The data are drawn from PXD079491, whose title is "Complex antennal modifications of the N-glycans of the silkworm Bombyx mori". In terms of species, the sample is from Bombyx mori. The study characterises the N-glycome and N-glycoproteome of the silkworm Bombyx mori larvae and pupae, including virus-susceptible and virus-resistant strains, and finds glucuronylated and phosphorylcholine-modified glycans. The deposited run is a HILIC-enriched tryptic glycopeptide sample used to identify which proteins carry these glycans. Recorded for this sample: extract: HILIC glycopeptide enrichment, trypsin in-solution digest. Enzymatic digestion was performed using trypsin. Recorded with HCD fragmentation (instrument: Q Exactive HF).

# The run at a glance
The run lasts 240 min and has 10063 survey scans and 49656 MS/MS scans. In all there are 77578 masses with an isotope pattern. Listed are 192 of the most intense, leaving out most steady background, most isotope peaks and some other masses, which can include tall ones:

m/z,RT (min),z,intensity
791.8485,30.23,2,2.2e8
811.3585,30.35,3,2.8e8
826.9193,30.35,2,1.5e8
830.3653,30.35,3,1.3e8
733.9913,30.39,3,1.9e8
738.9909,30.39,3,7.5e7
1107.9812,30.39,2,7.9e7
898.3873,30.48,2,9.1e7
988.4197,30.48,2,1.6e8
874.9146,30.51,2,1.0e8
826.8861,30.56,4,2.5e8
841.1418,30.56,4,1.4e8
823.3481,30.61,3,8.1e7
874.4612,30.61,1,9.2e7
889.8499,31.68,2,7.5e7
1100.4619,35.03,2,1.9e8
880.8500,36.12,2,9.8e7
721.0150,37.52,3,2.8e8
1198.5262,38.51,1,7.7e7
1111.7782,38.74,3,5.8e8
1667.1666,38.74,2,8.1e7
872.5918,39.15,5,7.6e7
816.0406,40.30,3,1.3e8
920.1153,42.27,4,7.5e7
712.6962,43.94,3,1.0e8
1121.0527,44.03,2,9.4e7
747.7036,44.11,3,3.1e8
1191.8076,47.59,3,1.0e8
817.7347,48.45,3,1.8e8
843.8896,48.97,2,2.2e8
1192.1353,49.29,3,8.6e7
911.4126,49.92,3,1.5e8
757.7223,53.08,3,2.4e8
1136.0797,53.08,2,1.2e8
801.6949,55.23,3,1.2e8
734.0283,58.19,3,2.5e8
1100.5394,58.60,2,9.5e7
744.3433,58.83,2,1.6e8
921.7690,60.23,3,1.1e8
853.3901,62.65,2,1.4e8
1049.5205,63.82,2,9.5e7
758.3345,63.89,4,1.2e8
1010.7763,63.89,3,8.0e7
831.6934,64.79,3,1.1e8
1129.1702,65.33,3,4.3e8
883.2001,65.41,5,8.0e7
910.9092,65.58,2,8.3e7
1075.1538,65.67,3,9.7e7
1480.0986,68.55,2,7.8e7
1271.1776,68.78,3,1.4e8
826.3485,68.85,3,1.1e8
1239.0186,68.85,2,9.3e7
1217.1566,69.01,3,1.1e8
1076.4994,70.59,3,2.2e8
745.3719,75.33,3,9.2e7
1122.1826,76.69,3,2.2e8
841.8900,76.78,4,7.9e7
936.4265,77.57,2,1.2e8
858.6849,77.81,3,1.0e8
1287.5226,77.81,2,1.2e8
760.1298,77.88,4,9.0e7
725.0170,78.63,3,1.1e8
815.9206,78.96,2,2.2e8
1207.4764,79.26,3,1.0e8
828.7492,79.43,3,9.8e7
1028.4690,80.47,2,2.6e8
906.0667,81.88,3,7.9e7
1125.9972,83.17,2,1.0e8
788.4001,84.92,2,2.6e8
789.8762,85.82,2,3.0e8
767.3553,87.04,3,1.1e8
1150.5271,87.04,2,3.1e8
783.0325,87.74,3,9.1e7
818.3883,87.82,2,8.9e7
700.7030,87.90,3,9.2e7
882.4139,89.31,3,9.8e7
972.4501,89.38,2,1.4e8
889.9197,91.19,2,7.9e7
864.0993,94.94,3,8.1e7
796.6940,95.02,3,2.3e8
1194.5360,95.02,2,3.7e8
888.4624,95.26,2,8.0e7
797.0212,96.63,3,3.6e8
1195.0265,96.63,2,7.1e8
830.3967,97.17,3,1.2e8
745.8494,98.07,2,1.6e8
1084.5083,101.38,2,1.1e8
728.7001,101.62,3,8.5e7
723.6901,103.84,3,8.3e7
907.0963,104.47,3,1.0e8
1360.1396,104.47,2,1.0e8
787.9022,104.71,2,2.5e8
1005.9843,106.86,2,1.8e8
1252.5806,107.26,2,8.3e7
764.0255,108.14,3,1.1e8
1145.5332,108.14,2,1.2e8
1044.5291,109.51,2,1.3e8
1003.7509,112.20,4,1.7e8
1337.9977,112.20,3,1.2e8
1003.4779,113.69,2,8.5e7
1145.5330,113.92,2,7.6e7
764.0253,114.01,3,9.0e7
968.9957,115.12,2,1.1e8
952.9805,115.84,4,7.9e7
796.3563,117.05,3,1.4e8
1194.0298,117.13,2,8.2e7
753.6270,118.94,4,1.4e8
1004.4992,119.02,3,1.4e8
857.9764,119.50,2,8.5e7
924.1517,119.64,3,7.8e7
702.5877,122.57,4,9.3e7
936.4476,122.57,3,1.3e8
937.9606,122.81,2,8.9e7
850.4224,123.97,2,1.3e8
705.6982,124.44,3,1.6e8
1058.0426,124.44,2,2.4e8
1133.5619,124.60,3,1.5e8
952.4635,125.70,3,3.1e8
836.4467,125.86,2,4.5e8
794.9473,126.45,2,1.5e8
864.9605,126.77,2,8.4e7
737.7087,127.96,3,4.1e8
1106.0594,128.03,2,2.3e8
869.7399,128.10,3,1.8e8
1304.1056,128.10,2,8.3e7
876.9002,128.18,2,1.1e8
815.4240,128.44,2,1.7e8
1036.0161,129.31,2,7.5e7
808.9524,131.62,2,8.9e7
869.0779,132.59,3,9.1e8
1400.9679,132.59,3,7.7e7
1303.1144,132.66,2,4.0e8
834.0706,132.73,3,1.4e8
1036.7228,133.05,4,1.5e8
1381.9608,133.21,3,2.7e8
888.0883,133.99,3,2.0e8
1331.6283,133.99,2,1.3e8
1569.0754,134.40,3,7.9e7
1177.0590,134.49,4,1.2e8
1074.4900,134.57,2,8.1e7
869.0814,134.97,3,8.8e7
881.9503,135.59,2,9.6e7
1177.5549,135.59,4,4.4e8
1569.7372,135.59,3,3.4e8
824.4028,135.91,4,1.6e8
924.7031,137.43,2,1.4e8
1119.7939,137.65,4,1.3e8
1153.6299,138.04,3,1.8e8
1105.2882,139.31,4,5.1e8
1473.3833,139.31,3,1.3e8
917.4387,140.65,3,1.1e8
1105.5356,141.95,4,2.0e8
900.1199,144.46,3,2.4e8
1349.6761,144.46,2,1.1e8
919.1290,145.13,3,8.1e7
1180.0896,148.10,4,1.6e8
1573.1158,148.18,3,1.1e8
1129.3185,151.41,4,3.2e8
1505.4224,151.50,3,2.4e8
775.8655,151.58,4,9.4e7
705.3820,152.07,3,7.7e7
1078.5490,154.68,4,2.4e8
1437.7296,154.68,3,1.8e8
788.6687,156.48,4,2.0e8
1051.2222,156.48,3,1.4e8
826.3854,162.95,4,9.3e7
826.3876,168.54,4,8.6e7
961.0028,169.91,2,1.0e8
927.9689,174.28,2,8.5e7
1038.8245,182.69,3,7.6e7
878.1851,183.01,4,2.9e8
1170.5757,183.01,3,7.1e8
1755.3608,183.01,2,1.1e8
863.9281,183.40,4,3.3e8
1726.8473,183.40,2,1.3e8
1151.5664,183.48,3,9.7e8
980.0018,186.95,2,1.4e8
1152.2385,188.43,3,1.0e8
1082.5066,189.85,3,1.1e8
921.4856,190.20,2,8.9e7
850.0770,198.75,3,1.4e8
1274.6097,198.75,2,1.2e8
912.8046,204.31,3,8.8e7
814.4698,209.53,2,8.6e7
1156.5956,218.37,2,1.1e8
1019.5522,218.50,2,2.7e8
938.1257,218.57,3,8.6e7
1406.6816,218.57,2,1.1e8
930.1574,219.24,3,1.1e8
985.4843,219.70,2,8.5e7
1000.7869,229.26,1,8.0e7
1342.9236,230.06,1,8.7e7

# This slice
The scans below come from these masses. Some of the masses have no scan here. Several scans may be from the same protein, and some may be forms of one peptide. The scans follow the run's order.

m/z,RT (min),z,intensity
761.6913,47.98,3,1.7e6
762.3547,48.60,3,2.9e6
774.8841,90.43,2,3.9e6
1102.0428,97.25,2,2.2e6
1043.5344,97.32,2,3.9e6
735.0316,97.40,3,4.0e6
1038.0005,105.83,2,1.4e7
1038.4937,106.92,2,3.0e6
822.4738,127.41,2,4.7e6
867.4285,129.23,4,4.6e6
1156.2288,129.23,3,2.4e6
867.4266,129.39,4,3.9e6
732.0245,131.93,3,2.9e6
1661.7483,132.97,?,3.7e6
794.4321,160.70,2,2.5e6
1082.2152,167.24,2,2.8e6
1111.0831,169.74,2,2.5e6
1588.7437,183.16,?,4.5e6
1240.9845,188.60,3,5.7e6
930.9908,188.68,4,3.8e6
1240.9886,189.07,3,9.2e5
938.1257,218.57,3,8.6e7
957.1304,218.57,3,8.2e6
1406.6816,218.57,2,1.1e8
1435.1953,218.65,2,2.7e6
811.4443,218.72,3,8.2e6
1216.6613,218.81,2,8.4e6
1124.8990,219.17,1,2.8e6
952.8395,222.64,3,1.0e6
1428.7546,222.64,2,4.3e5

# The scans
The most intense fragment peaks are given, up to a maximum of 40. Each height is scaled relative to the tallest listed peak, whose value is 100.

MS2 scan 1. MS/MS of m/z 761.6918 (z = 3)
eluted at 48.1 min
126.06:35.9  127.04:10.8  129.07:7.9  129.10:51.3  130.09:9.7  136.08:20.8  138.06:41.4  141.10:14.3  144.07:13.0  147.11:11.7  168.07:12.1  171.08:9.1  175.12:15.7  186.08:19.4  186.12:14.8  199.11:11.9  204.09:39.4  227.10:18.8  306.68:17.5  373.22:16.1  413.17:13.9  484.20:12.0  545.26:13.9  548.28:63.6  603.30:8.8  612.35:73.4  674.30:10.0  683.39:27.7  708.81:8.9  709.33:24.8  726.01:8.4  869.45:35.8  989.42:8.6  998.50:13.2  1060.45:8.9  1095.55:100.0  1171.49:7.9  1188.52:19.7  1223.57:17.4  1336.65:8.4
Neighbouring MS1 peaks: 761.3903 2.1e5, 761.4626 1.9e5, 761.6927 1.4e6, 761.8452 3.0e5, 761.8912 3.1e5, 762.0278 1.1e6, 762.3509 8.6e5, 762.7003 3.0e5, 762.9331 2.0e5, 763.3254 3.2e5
Best candidate: TTENVESGNGAQPEGEAPAAPTR
Conf.: 0.99
Runners-up: none
From: Aquaporin AQPAe.a (692464, A0A8R2G926)
Peak annotations:
y1 +R: 175.12
y3 +PT: 373.22
y6 +PAA: 612.35
y6(2+): 306.68
y7 +A: 683.39
y9 +GE: 869.45
y10 +E: 998.50
y11 +P: 1095.55
y11(2+): 548.28
b5: 545.26
b6 +E: 674.30
b10: 989.42
b11 +A: 1060.45
b12 +Q: 1188.52
y12-18(2+): 603.30
b12-17: 1171.49
internal GA: 129.07
internal PT: 199.11
internal PE: 227.10
internal PEGE: 413.17
internal PEGEA: 484.20

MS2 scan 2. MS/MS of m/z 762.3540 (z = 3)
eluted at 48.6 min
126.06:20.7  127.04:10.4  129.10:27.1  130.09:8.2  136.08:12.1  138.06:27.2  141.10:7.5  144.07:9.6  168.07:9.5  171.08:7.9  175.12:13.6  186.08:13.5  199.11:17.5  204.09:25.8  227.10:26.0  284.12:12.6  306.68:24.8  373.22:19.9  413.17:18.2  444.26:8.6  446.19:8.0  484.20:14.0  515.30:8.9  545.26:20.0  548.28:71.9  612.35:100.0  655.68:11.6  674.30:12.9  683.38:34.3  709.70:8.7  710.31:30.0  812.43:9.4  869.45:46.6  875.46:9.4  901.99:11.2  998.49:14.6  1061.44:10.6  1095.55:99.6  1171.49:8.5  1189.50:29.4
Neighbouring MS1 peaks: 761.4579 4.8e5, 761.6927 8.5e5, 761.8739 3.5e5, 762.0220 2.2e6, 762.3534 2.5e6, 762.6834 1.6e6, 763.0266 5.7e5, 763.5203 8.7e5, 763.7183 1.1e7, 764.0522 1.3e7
Best candidate: TTENVESGN(+0.98)GAQPEGEAPAAPTR selected as M+1
Conf.: 0.90
Runners-up: none
From: Aquaporin AQPAe.a (692464, A0A8R2G926)
Peak annotations:
y1 +R: 175.12
y3 +PT: 373.22
y4 +A: 444.26
y5 +A: 515.30
y6 +P: 612.35
y6(2+): 306.68
y7 +A: 683.38
y8 +E: 812.43
y9 +G: 869.45
y10 +E: 998.49
y11 +P: 1095.55
y11(2+): 548.28
b4: 446.19
b5 +V: 545.26
b6 +E: 674.30
b11: 1061.44
b12 +Q: 1189.50
b12-18: 1171.49
internal PT: 199.11
internal PE: 227.10
internal PEG: 284.12
internal PEGE: 413.17
internal PEGEA: 484.20

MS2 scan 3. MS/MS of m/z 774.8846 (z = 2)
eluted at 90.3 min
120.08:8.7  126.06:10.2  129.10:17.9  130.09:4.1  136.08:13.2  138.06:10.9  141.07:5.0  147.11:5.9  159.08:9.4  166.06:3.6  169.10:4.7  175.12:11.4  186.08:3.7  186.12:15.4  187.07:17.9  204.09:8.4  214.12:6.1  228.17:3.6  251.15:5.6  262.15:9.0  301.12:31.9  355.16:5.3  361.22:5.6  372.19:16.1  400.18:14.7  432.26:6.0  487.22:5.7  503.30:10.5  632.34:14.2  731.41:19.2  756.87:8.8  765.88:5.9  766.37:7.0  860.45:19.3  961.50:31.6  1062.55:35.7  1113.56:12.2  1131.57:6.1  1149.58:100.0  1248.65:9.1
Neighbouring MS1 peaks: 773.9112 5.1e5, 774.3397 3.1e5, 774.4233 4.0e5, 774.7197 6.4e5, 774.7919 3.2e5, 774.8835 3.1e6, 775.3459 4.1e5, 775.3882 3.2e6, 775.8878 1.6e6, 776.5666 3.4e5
Best candidate: GENVSTTEVEAAVSR
Conf.: 0.99
Runners-up: none
From: Very long-chain fatty acid transport protein (FATP, B3Y9F5)
Peak annotations:
y1 +R: 175.12
y2 +S: 262.15
y3 +V: 361.22
y4 +A: 432.26
y5 +A: 503.30
y6 +E: 632.34
y7 +V: 731.41
y8 +E: 860.45
y9 +T: 961.50
y10 +T: 1062.55
y11 +S: 1149.58
y12 +V: 1248.65
b2 +GE: 187.07
b3 +N: 301.12
b4 +V: 400.18
b5 +S: 487.22
y11-18: 1131.57
a2: 159.08
a4: 372.19
parent-18(2+): 765.88
parent-17(2+): 766.37
internal NV-28: 186.12
internal NV: 214.12

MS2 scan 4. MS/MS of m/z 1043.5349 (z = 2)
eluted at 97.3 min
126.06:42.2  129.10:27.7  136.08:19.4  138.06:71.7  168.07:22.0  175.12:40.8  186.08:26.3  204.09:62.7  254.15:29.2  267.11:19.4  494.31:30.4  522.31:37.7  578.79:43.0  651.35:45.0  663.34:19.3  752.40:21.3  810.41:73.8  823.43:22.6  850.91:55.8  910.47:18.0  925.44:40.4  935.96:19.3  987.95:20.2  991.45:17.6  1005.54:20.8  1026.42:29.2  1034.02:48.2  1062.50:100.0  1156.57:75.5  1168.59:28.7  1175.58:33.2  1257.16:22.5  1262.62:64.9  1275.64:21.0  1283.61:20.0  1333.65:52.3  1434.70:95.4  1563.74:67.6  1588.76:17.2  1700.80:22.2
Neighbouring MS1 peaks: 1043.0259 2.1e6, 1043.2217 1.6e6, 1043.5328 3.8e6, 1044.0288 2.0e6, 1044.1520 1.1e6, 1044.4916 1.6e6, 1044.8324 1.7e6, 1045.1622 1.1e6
Best candidate: LTGLHETASIHDFSSGVASR selected as M+1
Conf.: 0.99
Runners-up: none
From: Glutamine synthetase (A0A8R2AKB4)
Peak annotations:
y1 +R: 175.12
y7: 663.34
y8 +F: 810.41
y9 +D: 925.44
y10 +H: 1062.50
y11 +I: 1175.58
y12 +S: 1262.62
y13 +A: 1333.65
y14 +T: 1434.70
y15 +E: 1563.74
y16 +H: 1700.80
y16(2+): 850.91
y18(2+) +GL: 935.96
b5: 522.31
b6 +E: 651.35
b7 +T: 752.40
b8 +A: 823.43
b9 +S: 910.47
b12 +IHD: 1275.64
b3-18: 254.15
b10-18: 1005.54
a5: 494.31
parent-18(2+): 1034.02
internal HE: 267.11

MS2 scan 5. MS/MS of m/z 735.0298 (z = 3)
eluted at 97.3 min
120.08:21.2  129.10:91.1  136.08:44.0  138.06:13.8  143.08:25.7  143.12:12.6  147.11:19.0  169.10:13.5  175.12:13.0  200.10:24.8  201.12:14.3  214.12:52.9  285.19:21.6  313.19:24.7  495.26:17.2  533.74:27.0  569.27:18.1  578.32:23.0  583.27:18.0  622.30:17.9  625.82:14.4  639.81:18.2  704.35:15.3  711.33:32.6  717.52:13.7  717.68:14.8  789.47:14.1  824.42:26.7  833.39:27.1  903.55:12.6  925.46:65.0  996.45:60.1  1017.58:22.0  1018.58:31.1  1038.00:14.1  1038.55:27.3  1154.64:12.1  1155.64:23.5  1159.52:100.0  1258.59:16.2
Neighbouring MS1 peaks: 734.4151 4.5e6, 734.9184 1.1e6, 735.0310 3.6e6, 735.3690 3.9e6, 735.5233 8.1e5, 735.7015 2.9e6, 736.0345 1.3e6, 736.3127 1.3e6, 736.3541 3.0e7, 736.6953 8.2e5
Best candidate: KSSGSSSDKSDVITLTDSNFK
Conf.: 0.90
Runners-up: none
From: protein disulfide-isomerase (A0A8R1WL22)
Peak annotations:
y1 +K: 147.11
y4 +SNF: 495.26
y6 +TD: 711.33
y7 +L: 824.42
y8 +T: 925.46
y9 +I: 1038.55
y20(2+): 1038.00
b11(2+): 533.74
b12(2+) +V: 583.27
b13(2+) +I: 639.81
y1-18: 129.10
b3-18(2+): 143.08
imm F: 120.08

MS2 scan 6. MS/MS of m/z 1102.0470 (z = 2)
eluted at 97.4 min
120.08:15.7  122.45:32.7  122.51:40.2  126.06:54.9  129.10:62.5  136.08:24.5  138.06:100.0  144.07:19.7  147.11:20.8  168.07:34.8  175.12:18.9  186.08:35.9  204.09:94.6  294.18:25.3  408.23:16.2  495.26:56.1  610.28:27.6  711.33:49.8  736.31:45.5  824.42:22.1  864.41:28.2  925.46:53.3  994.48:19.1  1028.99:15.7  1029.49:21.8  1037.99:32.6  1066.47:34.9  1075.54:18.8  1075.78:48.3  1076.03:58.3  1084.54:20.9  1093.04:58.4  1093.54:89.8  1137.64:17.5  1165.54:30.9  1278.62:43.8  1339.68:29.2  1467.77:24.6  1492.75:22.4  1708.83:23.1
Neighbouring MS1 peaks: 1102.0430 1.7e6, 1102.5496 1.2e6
The same neutral mass as scan 5, at another charge and at about the same time. The peaks in common include scan 5's y1, y4, y6, y7, y8 and y20(2+).
Best candidate: KSSGSSSDKSDVITLTDSNFK
Conf.: 0.99
Runners-up: none
From: protein disulfide-isomerase (A0A8R1WL22)
Peak annotations:
y1 +K: 147.11
y2 +F: 294.18
y3 +N: 408.23
y4 +S: 495.26
y5 +D: 610.28
y6 +T: 711.33
y7 +L: 824.42
y8 +T: 925.46
y12: 1339.68
y13 +K: 1467.77
y19(2+): 994.48
y20(2+) +S: 1037.99
b8: 736.31
b9 +K: 864.41
b11 +SD: 1066.47
b12 +V: 1165.54
b13 +I: 1278.62
b15 +TL: 1492.75
b17 +TD: 1708.83
b20(2+) +SNF: 1028.99
y1-18: 129.10
y20-17(2+): 1029.49
parent-18(2+): 1093.04
parent-17(2+): 1093.54
imm F: 120.08

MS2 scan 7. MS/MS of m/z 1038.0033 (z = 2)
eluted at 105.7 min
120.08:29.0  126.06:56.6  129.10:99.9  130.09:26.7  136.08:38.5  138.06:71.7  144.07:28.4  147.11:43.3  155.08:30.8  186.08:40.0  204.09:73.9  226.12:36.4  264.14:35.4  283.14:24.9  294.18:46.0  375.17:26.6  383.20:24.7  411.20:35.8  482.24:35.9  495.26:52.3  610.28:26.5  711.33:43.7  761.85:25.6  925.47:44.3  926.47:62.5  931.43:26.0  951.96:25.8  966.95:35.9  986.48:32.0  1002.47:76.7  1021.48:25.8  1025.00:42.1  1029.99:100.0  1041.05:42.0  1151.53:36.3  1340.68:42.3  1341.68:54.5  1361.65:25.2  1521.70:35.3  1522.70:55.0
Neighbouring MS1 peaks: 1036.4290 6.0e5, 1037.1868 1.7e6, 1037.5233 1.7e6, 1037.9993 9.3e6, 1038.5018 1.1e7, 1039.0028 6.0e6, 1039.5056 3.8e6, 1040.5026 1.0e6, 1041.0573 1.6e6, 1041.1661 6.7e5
Compared with scan 5, this peptide measures about 128.08 Da lighter. The peaks in common include scan 5's y1, y4, y6 and y8.
Best candidate: SSGSSSDKSDVITLTDSNFK
Conf.: 0.90
Runners-up: none
From: protein disulfide-isomerase (A0A8R1WL22)
Peak annotations:
y1 +K: 147.11
y2 +F: 294.18
y4 +SN: 495.26
y5 +D: 610.28
y6 +T: 711.33
y8 +TL: 925.47
y1-18: 129.10
y1-17: 130.09
imm F: 120.08

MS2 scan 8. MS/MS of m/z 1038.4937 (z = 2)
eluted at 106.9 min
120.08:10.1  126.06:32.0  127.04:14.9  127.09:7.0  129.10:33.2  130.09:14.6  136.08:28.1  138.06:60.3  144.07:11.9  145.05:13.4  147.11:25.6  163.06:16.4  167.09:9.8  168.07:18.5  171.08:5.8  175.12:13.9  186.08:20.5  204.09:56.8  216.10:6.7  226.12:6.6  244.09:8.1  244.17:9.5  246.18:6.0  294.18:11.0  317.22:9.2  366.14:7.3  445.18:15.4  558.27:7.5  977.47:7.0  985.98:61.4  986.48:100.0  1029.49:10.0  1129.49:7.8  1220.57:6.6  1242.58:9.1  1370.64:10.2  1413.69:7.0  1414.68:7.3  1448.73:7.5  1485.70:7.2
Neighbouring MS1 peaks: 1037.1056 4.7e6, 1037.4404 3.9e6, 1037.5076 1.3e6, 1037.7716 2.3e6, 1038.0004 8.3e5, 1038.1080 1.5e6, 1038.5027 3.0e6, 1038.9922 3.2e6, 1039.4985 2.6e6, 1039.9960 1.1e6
Best candidate: SSGSSSDKSDVITLTDSNFK selected as M+1
Conf.: 0.15
Runners-up: YLSMNPSVYTVGGDRC(+57.02)TR, probability 0.15; SSGSSSDKSDVITLTDSN(+0.98)FK, probability 0.10
From: protein disulfide-isomerase (A0A8R1WL22), if the peptide is right
Peak annotations for the leading candidate:
y1 +K: 147.11
y2 +F: 294.18
y1-18: 129.10
y1-17: 130.09
y19-17(2+): 985.98
parent-17(2+): 1029.49
imm F: 120.08
y19-17(2+)+i: 986.48

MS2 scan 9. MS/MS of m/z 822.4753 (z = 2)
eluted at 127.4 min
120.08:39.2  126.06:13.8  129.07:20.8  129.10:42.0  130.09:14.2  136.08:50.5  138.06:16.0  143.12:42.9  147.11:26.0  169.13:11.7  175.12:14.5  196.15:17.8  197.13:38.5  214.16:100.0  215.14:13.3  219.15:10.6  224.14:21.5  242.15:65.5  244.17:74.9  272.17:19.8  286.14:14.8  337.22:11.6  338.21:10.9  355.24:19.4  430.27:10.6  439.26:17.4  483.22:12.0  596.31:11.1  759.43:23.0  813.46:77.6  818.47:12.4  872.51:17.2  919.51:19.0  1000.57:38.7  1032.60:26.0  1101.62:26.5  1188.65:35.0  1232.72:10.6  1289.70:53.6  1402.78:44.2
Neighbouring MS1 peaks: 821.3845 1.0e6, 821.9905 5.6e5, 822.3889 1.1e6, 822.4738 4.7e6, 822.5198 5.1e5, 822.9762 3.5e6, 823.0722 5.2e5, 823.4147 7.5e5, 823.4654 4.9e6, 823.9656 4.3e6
Best candidate: QIITSTGALSLESVPK
Conf.: 0.99
Runners-up: none
From: Dihydrolipoyl dehydrogenase (692608, Q8MUB0)
Peak annotations:
y1 +K: 147.11
y2 +P: 244.17
y4 +SV: 430.27
y7 +SLE: 759.43
y8 +L: 872.51
y10 +GA: 1000.57
y11 +T: 1101.62
y12 +S: 1188.65
y13 +T: 1289.70
y14 +I: 1402.78
b2 +QI: 242.15
b3 +I: 355.24
y1-18: 129.10
y1-17: 130.09
b2-18: 224.14
b3-18: 337.22
b3-17: 338.21
b4-17: 439.26
a2: 214.16
parent-18(2+): 813.46
internal GA: 129.07
internal VP-28: 169.13
internal VP: 197.13
internal IT: 215.14

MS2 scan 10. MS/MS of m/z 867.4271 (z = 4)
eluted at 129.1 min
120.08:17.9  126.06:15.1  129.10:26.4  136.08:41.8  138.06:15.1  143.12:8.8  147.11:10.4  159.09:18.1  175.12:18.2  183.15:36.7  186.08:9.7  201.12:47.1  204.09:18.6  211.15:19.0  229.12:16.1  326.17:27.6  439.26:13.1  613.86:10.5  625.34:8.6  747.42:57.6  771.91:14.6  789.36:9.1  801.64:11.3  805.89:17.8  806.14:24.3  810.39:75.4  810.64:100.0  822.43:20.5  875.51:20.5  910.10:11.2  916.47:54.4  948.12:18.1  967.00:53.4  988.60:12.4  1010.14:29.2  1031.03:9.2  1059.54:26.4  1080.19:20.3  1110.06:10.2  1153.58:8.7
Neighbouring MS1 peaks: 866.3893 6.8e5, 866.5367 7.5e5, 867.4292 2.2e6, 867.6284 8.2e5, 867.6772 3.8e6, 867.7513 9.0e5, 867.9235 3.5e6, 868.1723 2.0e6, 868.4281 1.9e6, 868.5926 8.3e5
Best candidate: DLPIWNYDGSSTGQTTSTNSDTHLKPQAIYR
Conf.: 0.99
Runners-up: none
From: Glutamine synthetase (A0A8R2AKB4)
Peak annotations:
y1 +R: 175.12
y6: 747.42
y7 +K: 875.51
y8 +L: 988.60
y10(2+) +TH: 613.86
y13(2+) +NSD: 771.91
y14(2+) +T: 822.43
y16(2+) +TS: 916.47
y17(2+) +T: 967.00
y18(2+) +Q: 1031.03
y19(2+) +G: 1059.54
y20(2+) +T: 1110.06
y21(2+) +S: 1153.58
y25(3+): 910.10
y26(3+) +N: 948.12
y27(3+) +W: 1010.14
y29(3+) +PI: 1080.19
y29(4+): 810.39
b2 +DL: 229.12
b3 +P: 326.17
b4 +I: 439.26
b5 +W: 625.34
a2: 201.12
internal LP-28: 183.15
internal LP: 211.15
internal PIWNYD: 789.36
imm Y: 136.08
imm W: 159.09
y29(4+)+i: 810.64

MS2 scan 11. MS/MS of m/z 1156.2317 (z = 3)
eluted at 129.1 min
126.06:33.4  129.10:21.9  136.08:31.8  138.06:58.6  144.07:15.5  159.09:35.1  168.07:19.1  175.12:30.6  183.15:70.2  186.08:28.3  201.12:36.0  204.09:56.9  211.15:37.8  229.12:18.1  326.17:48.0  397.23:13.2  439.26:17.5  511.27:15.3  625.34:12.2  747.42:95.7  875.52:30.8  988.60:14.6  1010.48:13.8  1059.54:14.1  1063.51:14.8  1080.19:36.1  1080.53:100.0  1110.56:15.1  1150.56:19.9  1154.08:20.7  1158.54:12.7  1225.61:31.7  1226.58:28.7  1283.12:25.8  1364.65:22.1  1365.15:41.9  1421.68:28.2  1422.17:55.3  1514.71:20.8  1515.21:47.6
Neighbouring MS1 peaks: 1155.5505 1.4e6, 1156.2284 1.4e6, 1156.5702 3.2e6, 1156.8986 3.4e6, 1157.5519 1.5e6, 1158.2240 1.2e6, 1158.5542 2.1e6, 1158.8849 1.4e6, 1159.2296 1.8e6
The same neutral mass as scan 10, in a different charge state and at about the same time. The peaks in common include that scan's b4, b5, y1, y6, y7, y8, y19(2+) and y29(3+).
Best candidate: DLPIWNYDGSSTGQTTSTNSDTHLKPQAIYR
Conf.: 0.90
Runners-up: none
From: Glutamine synthetase (A0A8R2AKB4)
Peak annotations:
y1 +R: 175.12
y6: 747.42
y7 +K: 875.52
y8 +L: 988.60
y19(2+): 1059.54
y23(2+): 1225.61
y24(2+) +D: 1283.12
y25(2+) +Y: 1364.65
y26(2+) +N: 1421.68
y27(2+) +W: 1514.71
y29(3+) +PI: 1080.19
b2 +DL: 229.12
b3 +P: 326.17
b4 +I: 439.26
b5 +W: 625.34
a2: 201.12
parent-17(3+): 1150.56
internal LP-28: 183.15
internal LP: 211.15
internal PIW: 397.23
internal PIWN: 511.27
imm Y: 136.08
imm W: 159.09
y29(3+)+i: 1080.53
y25(2+)+i: 1365.15
y26(2+)+i: 1422.17
y27(2+)+i: 1515.21

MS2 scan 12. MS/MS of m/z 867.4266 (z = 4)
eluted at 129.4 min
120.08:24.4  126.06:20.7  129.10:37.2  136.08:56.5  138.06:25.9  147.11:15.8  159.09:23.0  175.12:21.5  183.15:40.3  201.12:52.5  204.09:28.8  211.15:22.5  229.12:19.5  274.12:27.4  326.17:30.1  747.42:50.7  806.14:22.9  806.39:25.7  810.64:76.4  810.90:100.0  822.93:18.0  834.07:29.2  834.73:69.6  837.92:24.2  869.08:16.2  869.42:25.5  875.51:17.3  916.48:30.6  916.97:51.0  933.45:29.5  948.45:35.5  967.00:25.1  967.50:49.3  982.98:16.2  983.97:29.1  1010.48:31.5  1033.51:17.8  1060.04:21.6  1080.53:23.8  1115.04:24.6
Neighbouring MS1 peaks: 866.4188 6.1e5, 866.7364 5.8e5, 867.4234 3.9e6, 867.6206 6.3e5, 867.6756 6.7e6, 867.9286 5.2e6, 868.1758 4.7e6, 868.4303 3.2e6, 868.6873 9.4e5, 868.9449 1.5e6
The same precursor as scan 10 and at about the same time. The peaks in common include that scan's b2, b3, y1, y6, y7, y16(2+) and y17(2+).
Best candidate: DLPIWNYDGSSTGQTTSTNSDTHLKPQAIYR
Conf.: 0.60
Runners-up: none
From: Glutamine synthetase (A0A8R2AKB4), if the peptide is right
Peak annotations:
y1 +R: 175.12
y6: 747.42
y7 +K: 875.51
y16(2+): 916.48
y17(2+) +T: 967.00
b2 +DL: 229.12
b3 +P: 326.17
a2: 201.12
imm Y: 136.08
imm W: 159.09
y16(2+)+i: 916.97
y17(2+)+i: 967.50

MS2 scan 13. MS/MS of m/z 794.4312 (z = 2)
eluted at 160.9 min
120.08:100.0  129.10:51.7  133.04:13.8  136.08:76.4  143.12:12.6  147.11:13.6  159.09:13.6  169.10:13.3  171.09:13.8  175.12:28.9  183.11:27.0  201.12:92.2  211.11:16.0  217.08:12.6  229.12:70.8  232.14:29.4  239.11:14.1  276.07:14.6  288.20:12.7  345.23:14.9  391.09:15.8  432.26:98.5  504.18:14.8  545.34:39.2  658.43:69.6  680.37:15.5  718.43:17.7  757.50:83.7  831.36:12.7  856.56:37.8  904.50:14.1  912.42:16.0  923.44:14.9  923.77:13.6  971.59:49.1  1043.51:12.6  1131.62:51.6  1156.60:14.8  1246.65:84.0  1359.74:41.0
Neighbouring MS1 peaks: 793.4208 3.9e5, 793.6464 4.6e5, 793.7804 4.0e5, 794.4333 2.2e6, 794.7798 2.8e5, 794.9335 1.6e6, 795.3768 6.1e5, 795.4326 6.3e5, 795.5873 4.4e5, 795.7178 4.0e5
Best candidate: EVLDC(+57.02)DVVLISIGR
Conf.: 0.99
Runners-up: none
From: Dihydrolipoyl dehydrogenase (692608, Q8MUB0)
Peak annotations:
y1 +R: 175.12
y2 +G: 232.14
y3 +I: 345.23
y4 +S: 432.26
y5 +I: 545.34
y6 +L: 658.43
y7 +V: 757.50
y8 +V: 856.56
y9 +D: 971.59
y10 +C(+57.02): 1131.62
y11 +D: 1246.65
y12 +L: 1359.74
y12(2+): 680.37
b2 +EV: 229.12
b7: 831.36
b9 +VL: 1043.51
b10 +I: 1156.60
b2-18: 211.11
b8-18: 912.42
a2: 201.12
internal DC(+57.02): 276.07
internal DC(+57.02)D: 391.09
internal LDC(+57.02)D: 504.18
imm C(cam): 133.04

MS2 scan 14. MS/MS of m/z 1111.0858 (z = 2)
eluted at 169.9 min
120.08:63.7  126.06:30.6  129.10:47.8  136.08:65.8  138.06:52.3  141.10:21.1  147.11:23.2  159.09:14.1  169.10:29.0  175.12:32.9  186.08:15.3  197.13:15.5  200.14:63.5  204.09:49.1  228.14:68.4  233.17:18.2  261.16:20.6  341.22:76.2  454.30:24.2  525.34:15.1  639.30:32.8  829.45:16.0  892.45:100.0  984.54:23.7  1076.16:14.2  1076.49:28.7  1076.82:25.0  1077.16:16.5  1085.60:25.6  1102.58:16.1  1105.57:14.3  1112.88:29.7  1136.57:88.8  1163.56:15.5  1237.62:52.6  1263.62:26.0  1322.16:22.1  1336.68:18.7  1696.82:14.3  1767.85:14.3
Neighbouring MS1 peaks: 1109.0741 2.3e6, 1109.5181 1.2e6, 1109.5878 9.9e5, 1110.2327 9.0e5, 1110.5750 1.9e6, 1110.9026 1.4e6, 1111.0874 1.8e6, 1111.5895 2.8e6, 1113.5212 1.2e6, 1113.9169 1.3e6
Best candidate: NILIASGSEVTPFPGVTFDEK
Conf.: 0.99
Runners-up: none
From: Dihydrolipoyl dehydrogenase (692608, Q8MUB0)
Peak annotations:
y1 +K: 147.11
y5: 639.30
y8 +PGV: 892.45
y10 +PF: 1136.57
y11 +T: 1237.62
y12 +V: 1336.68
y16: 1696.82
y17 +A: 1767.85
b2 +NI: 228.14
b3 +L: 341.22
b4 +I: 454.30
b5 +A: 525.34
b10: 984.54
y1-18: 129.10
a2: 200.14
imm F: 120.08

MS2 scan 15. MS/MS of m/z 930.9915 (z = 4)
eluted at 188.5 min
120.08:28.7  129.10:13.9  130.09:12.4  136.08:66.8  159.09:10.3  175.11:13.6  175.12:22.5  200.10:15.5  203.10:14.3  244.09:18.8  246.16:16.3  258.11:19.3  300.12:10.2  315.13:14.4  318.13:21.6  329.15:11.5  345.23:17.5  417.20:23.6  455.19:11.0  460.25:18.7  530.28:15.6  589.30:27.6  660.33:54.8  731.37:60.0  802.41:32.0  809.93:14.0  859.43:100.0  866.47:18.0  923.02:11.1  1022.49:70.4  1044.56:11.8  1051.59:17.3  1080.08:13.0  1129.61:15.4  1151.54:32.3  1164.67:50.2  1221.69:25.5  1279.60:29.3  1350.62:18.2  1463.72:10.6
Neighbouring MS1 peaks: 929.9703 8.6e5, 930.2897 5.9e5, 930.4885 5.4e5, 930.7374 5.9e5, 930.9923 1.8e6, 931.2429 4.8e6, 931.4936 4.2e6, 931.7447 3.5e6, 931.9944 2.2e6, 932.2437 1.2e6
Best candidate: TTDVILGTHIIGPGGGELINEAVLAQEYGAAAEDVAR
Conf.: 0.99
Runners-up: none
From: Dihydrolipoyl dehydrogenase (692608, Q8MUB0)
Peak annotations:
y1 +R: 175.12
y2 +A: 246.16
y3 +V: 345.23
y4 +D: 460.25
y5 +E: 589.30
y6 +A: 660.33
y7 +A: 731.37
y8 +A: 802.41
y9 +G: 859.43
y10 +Y: 1022.49
y11 +E: 1151.54
y12 +Q: 1279.60
y14 +LA: 1463.72
b2 +TT: 203.10
b3 +D: 318.13
b4 +V: 417.20
b5 +I: 530.28
b10: 1051.59
b11 +I: 1164.67
b12 +G: 1221.69
b17(2+): 809.93
b18(2+) +L: 866.47
b19(2+) +I: 923.02
b21(2+) +NE: 1044.56
b22(2+) +A: 1080.08
b23(2+) +V: 1129.61
b3-18: 300.12
a2: 175.11
internal AQ: 200.10
internal NE: 244.09
internal QE: 258.11
internal NEA: 315.13
internal AQE: 329.15
imm Y: 136.08

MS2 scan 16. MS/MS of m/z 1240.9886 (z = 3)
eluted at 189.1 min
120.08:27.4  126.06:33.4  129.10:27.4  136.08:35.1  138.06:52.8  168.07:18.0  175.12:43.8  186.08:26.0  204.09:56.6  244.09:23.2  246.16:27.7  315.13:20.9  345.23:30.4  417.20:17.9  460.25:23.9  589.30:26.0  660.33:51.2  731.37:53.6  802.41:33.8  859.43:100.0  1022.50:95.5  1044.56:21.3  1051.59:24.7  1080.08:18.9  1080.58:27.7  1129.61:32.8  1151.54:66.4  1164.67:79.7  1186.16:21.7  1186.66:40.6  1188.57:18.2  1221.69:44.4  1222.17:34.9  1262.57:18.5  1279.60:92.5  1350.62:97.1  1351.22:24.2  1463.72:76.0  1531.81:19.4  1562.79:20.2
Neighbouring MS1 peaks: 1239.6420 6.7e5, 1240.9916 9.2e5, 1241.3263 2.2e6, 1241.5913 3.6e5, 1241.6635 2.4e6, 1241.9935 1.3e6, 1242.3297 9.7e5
The same neutral mass as scan 15, in a different charge state. The peaks in common include that scan's y6, y7, y8, y9, y10, y11, y12 and y14.
Best candidate: TTDVILGTHIIGPGGGELINEAVLAQEYGAAAEDVAR
Conf.: 0.99
Runners-up: none
From: Dihydrolipoyl dehydrogenase (692608, Q8MUB0)
Peak annotations:
y1 +R: 175.12
y2 +A: 246.16
y3 +V: 345.23
y4 +D: 460.25
y5 +E: 589.30
y6 +A: 660.33
y7 +A: 731.37
y8 +A: 802.41
y9 +G: 859.43
y10 +Y: 1022.50
y11 +E: 1151.54
y12 +Q: 1279.60
y13 +A: 1350.62
y14 +L: 1463.72
y15 +V: 1562.79
b4: 417.20
b10: 1051.59
b11 +I: 1164.67
b12 +G: 1221.69
b21(2+): 1044.56
b22(2+) +A: 1080.08
b23(2+) +V: 1129.61
b24(2+) +L: 1186.16
y12-17: 1262.57
internal NE: 244.09
internal NEA: 315.13
imm Y: 136.08
b22(2+)+i: 1080.58
b24(2+)+i: 1186.66

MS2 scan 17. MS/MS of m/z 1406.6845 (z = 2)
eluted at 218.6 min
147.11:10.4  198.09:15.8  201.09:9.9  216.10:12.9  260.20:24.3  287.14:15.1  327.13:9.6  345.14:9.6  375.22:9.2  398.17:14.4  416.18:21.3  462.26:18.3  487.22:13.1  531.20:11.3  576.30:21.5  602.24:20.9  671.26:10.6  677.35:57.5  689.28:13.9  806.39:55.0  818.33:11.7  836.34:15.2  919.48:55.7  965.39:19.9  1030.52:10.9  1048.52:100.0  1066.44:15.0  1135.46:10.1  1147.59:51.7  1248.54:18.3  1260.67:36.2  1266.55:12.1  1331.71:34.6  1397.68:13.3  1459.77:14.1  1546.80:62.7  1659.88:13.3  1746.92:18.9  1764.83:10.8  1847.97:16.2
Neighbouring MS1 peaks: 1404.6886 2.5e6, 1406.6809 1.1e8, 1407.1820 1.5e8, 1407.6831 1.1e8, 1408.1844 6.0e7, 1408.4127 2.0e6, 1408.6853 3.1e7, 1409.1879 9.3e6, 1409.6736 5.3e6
Best candidate: ASGAEADSFETSISQALVELETNSDLK
Conf.: 0.99
Runners-up: none
From: 40S ribosomal protein S7 (RpS7, Q5UAN7)
Peak annotations:
y1 +K: 147.11
y2 +L: 260.20
y3 +D: 375.22
y4 +S: 462.26
y5 +N: 576.30
y6 +T: 677.35
y7 +E: 806.39
y8 +L: 919.48
y9 +E: 1048.52
y10 +V: 1147.59
y11 +L: 1260.67
y12 +A: 1331.71
y13 +Q: 1459.77
y14 +S: 1546.80
y15 +I: 1659.88
y16 +S: 1746.92
y17 +T: 1847.97
b3 +ASG: 216.10
b4 +A: 287.14
b5 +E: 416.18
b6 +A: 487.22
b7 +D: 602.24
b8 +S: 689.28
b9 +F: 836.34
b10 +E: 965.39
b11 +T: 1066.44
b13 +SI: 1266.55
b18: 1764.83
b3-18: 198.09
b5-18: 398.17
b8-18: 671.26
b9-18: 818.33
b12-18: 1135.46
b13-18: 1248.54
parent-18(2+): 1397.68
internal AE: 201.09
internal ETN-18: 327.13
internal ETN: 345.14

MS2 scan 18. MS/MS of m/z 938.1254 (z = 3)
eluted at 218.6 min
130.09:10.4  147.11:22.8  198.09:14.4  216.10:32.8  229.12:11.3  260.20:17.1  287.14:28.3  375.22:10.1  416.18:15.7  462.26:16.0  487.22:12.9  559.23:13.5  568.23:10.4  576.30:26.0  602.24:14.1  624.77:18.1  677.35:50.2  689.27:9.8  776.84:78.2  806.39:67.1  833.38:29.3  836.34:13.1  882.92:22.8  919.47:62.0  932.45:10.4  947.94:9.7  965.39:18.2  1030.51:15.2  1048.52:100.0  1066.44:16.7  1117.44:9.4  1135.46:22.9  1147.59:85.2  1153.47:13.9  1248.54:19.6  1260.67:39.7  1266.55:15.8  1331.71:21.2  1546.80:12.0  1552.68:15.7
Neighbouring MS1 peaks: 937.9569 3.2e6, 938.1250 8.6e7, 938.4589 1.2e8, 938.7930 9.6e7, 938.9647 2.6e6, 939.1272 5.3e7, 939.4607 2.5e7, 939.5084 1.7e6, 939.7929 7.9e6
The same neutral mass as scan 17, in a different charge state and at about the same time. Recurring here: scan 17's y6, y7, y8, y9, y10, y11, y12 and y14.
Best candidate: ASGAEADSFETSISQALVELETNSDLK
Conf.: 0.99
Runners-up: none
From: 40S ribosomal protein S7 (RpS7, Q5UAN7)
Peak annotations:
y1 +K: 147.11
y2 +L: 260.20
y3 +D: 375.22
y4 +S: 462.26
y5 +N: 576.30
y6 +T: 677.35
y7 +E: 806.39
y8 +L: 919.47
y9 +E: 1048.52
y10 +V: 1147.59
y11 +L: 1260.67
y12 +A: 1331.71
y14 +SQ: 1546.80
b3 +ASG: 216.10
b4 +A: 287.14
b5 +E: 416.18
b6 +A: 487.22
b7 +D: 602.24
b8 +S: 689.27
b9 +F: 836.34
b10 +E: 965.39
b11 +T: 1066.44
b12 +S: 1153.47
b13 +I: 1266.55
b16 +SQA: 1552.68
y1-17: 130.09
y9-18: 1030.51
b3-18: 198.09
b12-18: 1135.46
b13-18: 1248.54
parent-17(3+): 932.45
internal VE: 229.12

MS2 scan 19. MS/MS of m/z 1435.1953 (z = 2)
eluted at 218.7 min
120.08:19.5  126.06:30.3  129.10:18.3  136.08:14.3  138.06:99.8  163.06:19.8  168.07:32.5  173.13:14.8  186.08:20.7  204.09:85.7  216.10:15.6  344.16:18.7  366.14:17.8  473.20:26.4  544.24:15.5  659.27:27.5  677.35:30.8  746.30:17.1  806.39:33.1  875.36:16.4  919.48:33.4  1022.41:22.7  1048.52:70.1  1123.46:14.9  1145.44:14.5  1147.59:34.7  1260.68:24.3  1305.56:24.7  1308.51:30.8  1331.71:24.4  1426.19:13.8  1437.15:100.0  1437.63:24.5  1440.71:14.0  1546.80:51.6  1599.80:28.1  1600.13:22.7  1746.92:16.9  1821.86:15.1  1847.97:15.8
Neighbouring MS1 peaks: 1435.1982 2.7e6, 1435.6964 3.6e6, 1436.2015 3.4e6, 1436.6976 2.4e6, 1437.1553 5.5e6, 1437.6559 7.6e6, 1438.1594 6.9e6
Relative to scan 17, the neutral mass is about 57.02 Da heavier. The peaks in common include that scan's y8, y9, y10, y11, y12, y14, y16 and y17. Moved by the same mass: that scan's b4 to 344.16, b5 to 473.20, b6 to 544.24, b7 to 659.27, b8 to 746.30.
Best candidate: (+57.02)-ASGAEADSFETSISQALVELETNSDLK
Conf.: 0.75
Runners-up: none
From: 40S ribosomal protein S7 (RpS7, Q5UAN7), if the peptide is right
Peak annotations:
y6: 677.35
y7 +E: 806.39
y8 +L: 919.48
y9 +E: 1048.52
y10 +V: 1147.59
y11 +L: 1260.68
y12 +A: 1331.71
y14 +SQ: 1546.80
y16 +SI: 1746.92
y17 +T: 1847.97
b2 +(+57.02)-AS: 216.10
b4 +GA: 344.16
b5 +E: 473.20
b6 +A: 544.24
b7 +D: 659.27
b8 +S: 746.30
b10 +FE: 1022.41
b11 +T: 1123.46
b18: 1821.86
y1-18: 129.10
b9-18: 875.36
b13-18: 1305.56
parent-18(2+): 1426.19
imm F: 120.08

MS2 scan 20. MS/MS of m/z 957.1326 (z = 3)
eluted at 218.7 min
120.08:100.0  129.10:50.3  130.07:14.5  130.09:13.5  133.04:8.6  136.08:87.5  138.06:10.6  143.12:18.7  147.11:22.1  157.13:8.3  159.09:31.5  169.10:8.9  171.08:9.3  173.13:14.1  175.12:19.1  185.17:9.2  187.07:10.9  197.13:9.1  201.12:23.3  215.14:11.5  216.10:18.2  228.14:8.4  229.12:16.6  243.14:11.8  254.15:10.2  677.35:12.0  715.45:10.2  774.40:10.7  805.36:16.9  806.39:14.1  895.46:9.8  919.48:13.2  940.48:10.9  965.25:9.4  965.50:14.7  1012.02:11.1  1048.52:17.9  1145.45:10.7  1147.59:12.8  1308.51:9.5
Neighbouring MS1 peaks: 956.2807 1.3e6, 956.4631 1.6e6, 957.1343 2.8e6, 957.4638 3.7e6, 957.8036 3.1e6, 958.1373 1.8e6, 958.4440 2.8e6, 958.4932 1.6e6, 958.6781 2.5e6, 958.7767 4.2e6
Best candidate: no confident match

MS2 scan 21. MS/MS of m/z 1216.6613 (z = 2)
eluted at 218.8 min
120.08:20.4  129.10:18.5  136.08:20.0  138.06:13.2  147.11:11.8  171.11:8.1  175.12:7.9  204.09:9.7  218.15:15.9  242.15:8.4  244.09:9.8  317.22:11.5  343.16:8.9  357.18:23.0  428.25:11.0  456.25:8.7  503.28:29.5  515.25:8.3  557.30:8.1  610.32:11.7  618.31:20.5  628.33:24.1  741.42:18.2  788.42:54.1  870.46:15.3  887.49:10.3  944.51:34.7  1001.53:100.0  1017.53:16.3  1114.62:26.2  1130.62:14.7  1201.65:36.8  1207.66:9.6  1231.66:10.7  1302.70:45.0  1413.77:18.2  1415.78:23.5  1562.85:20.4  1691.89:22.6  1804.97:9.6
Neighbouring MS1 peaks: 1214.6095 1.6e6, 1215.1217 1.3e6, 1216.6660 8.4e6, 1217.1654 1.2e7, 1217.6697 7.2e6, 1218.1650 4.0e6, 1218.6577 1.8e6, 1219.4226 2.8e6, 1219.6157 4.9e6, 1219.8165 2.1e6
Best candidate: LGADVTAIEFLTSIGGVGIDGEVAK
Conf.: 0.99
Runners-up: none
From: Dihydrolipoyl dehydrogenase (692608, Q8MUB0)
Peak annotations:
y1 +K: 147.11
y2 +A: 218.15
y3 +V: 317.22
y5 +GE: 503.28
y6 +D: 618.31
y8 +GI: 788.42
y9 +V: 887.49
y10 +G: 944.51
y11 +G: 1001.53
y12 +I: 1114.62
y13 +S: 1201.65
y14 +T: 1302.70
y15 +L: 1415.78
y16 +F: 1562.85
y17 +E: 1691.89
y18 +I: 1804.97
b2 +LG: 171.11
b3 +A: 242.15
b4 +D: 357.18
b5 +V: 456.25
b6 +T: 557.30
b7 +A: 628.33
b8 +I: 741.42
b9 +E: 870.46
b10 +F: 1017.53
b11 +L: 1130.62
b12 +T: 1231.66
y1-18: 129.10
y4-18: 428.25
b7-18: 610.32
b14-18: 1413.77
parent-18(2+): 1207.66
internal GAD: 244.09
internal GADV: 343.16
imm F: 120.08

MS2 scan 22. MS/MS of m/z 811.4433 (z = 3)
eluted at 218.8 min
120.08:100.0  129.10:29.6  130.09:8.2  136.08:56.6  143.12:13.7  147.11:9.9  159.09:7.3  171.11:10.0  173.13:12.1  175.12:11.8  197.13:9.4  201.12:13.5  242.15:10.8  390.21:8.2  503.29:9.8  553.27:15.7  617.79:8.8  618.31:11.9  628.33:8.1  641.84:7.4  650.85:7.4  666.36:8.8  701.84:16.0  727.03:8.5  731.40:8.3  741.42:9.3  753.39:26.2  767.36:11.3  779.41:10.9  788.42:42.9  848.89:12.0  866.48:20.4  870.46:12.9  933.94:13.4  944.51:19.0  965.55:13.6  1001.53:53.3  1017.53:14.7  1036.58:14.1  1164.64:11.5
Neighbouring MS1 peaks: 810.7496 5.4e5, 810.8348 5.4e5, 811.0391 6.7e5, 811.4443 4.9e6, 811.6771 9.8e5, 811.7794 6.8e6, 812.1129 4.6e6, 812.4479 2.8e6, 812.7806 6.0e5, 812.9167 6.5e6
Same neutral mass as scan 21, in a different charge state and at about the same time. The peaks in common include that scan's b9, b10, y1, y5, y6, y8, y10 and y11.
Best candidate: LGADVTAIEFLTSIGGVGIDGEVAK
Conf.: 0.99
Runners-up: none
From: Dihydrolipoyl dehydrogenase (692608, Q8MUB0)
Peak annotations:
y1 +K: 147.11
y5: 503.29
y6 +D: 618.31
y7 +I: 731.40
y8 +G: 788.42
y10 +GV: 944.51
y11 +G: 1001.53
b2 +LG: 171.11
b3 +A: 242.15
b7: 628.33
b8 +I: 741.42
b9 +E: 870.46
b10 +F: 1017.53
y1-18: 129.10
y1-17: 130.09
y2-17: 201.12
a2: 143.12
imm F: 120.08

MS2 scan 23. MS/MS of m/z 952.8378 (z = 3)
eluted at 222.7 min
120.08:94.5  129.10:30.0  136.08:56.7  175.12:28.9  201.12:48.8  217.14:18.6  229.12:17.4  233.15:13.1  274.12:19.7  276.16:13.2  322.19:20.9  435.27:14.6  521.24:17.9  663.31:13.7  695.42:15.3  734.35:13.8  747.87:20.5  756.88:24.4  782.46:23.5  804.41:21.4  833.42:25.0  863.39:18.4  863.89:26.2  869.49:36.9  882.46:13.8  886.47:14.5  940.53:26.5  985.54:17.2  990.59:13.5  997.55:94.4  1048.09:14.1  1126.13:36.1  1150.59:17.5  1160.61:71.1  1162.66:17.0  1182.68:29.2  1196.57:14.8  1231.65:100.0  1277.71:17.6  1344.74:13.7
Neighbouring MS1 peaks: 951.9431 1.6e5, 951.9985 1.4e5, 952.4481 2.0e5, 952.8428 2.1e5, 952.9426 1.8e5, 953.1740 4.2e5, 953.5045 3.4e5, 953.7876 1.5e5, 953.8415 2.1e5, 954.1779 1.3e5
Best candidate: YGSNVAAAVFGIFNTIAYGASSFLLFR
Conf.: 0.99
Runners-up: none
From: MARVEL domain-containing protein (A0A8R1WJI5)
Peak annotations:
y1 +R: 175.12
y2 +F: 322.19
y3 +L: 435.27
y5 +FL: 695.42
y6 +S: 782.46
y7 +S: 869.49
y8 +A: 940.53
y9 +G: 997.55
y10 +Y: 1160.61
y11 +A: 1231.65
y12 +I: 1344.74
b5: 521.24
b7 +AA: 663.31
b8 +A: 734.35
b9 +V: 833.42
b12 +FGI: 1150.59
imm F: 120.08
imm Y: 136.08

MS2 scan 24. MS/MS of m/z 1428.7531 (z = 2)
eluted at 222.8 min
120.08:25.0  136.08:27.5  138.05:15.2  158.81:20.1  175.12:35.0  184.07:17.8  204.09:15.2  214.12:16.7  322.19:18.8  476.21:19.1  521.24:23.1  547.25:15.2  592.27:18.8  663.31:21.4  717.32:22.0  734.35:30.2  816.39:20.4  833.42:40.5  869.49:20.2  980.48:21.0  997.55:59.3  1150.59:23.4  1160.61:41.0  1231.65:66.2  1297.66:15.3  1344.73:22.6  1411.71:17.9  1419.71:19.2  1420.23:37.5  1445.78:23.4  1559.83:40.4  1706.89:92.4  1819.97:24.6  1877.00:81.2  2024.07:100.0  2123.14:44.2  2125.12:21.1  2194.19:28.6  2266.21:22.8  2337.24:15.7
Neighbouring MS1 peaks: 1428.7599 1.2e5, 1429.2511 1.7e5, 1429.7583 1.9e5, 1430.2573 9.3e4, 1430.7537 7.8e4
Same neutral mass as scan 23, in a different charge state and at about the same time. The peaks in common include scan 23's b12, y1, y2, y7, y9, y10, y11 and y12.
Best candidate: YGSNVAAAVFGIFNTIAYGASSFLLFR
Conf.: 0.99
Runners-up: none
From: MARVEL domain-containing protein (A0A8R1WJI5)
Peak annotations:
y1 +R: 175.12
y2 +F: 322.19
y7: 869.49
y9 +GA: 997.55
y10 +Y: 1160.61
y11 +A: 1231.65
y12 +I: 1344.73
y13 +T: 1445.78
y14 +N: 1559.83
y15 +F: 1706.89
y16 +I: 1819.97
y17 +G: 1877.00
y18 +F: 2024.07
y19 +V: 2123.14
y20 +A: 2194.19
b5: 521.24
b6 +A: 592.27
b7 +A: 663.31
b8 +A: 734.35
b9 +V: 833.42
b10 +F: 980.48
b12 +GI: 1150.59
b13 +F: 1297.66
b14 +N: 1411.71
b8-17: 717.32
b9-17: 816.39
parent-17(2+): 1420.23
internal NV: 214.12
imm F: 120.08
imm Y: 136.08

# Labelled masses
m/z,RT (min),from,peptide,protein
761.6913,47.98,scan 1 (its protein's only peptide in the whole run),TTENVESGNGAQPEGEAPAAPTR,Aquaporin AQPAe.a (A0A8R2G926) (rests on one peptide)
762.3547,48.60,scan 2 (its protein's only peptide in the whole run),TTENVESGN(+0.98)GAQPEGEAPAAPTR selected as M+1,Aquaporin AQPAe.a (A0A8R2G926) (rests on one peptide)
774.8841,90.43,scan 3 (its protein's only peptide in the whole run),GENVSTTEVEAAVSR,FATP (rests on one peptide)
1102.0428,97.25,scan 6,KSSGSSSDKSDVITLTDSNFK,protein disulfide-isomerase (A0A8R1WL22)
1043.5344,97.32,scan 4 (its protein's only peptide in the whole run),LTGLHETASIHDFSSGVASR selected as M+1,Glutamine synthetase (A0A8R2AKB4) (rests on one peptide)
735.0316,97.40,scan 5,KSSGSSSDKSDVITLTDSNFK,protein disulfide-isomerase (A0A8R1WL22)
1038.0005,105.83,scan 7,SSGSSSDKSDVITLTDSNFK,protein disulfide-isomerase (A0A8R1WL22)
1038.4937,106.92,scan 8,SSGSSSDKSDVITLTDSNFK selected as M+1 (only a guess),"protein disulfide-isomerase (A0A8R1WL22), if the peptide is right"
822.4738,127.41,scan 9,QIITSTGALSLESVPK,Dihydrolipoyl dehydrogenase (Q8MUB0)
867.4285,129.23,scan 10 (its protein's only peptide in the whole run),DLPIWNYDGSSTGQTTSTNSDTHLKPQAIYR,Glutamine synthetase (A0A8R2AKB4) (rests on one peptide)
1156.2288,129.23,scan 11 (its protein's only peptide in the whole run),DLPIWNYDGSSTGQTTSTNSDTHLKPQAIYR,Glutamine synthetase (A0A8R2AKB4) (rests on one peptide)
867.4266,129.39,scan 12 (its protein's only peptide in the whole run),DLPIWNYDGSSTGQTTSTNSDTHLKPQAIYR (uncertain),"Glutamine synthetase (A0A8R2AKB4), if the peptide is right (rests on one peptide)"
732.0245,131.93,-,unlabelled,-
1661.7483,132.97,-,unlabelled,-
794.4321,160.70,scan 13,EVLDC(+57.02)DVVLISIGR,Dihydrolipoyl dehydrogenase (Q8MUB0)
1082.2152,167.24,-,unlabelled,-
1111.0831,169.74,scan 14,NILIASGSEVTPFPGVTFDEK,Dihydrolipoyl dehydrogenase (Q8MUB0)
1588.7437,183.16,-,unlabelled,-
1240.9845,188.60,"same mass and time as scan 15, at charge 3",TTDVILGTHIIGPGGGELINEAVLAQEYGAAAEDVAR,Dihydrolipoyl dehydrogenase (Q8MUB0)
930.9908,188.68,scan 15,TTDVILGTHIIGPGGGELINEAVLAQEYGAAAEDVAR,Dihydrolipoyl dehydrogenase (Q8MUB0)
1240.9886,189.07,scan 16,TTDVILGTHIIGPGGGELINEAVLAQEYGAAAEDVAR,Dihydrolipoyl dehydrogenase (Q8MUB0)
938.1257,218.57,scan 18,ASGAEADSFETSISQALVELETNSDLK,RpS7
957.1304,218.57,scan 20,unlabelled,-
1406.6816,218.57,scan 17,ASGAEADSFETSISQALVELETNSDLK,RpS7
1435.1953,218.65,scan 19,(+57.02)-ASGAEADSFETSISQALVELETNSDLK (uncertain),"RpS7, if the peptide is right"
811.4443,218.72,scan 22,LGADVTAIEFLTSIGGVGIDGEVAK,Dihydrolipoyl dehydrogenase (Q8MUB0)
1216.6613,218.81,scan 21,LGADVTAIEFLTSIGGVGIDGEVAK,Dihydrolipoyl dehydrogenase (Q8MUB0)
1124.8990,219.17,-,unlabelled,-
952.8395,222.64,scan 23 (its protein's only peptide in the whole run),YGSNVAAAVFGIFNTIAYGASSFLLFR,MARVEL domain-containing protein (A0A8R1WJI5) (rests on one peptide)
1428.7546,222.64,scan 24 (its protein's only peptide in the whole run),YGSNVAAAVFGIFNTIAYGASSFLLFR,MARVEL domain-containing protein (A0A8R1WJI5) (rests on one peptide)

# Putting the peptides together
- Scans 4, 10 and 11: 2 peptides of Glutamine synthetase (A0A8R2AKB4). These scans cover residues 76-106 and 319-338 of its 383 residues. Scan 12 may belong here too.
- Scans 5, 6 and 7: 2 peptides of protein disulfide-isomerase (A0A8R1WL22). These scans cover residues 139-159 of its 424 residues. Scan 8 may belong here too.
- Scans 9, 13, 14, 15, 16, 21 and 22: 5 peptides of Dihydrolipoyl dehydrogenase (692608, Q8MUB0). These scans cover residues 166-202, 223-247, 289-302 and 433-469 of its 496 residues.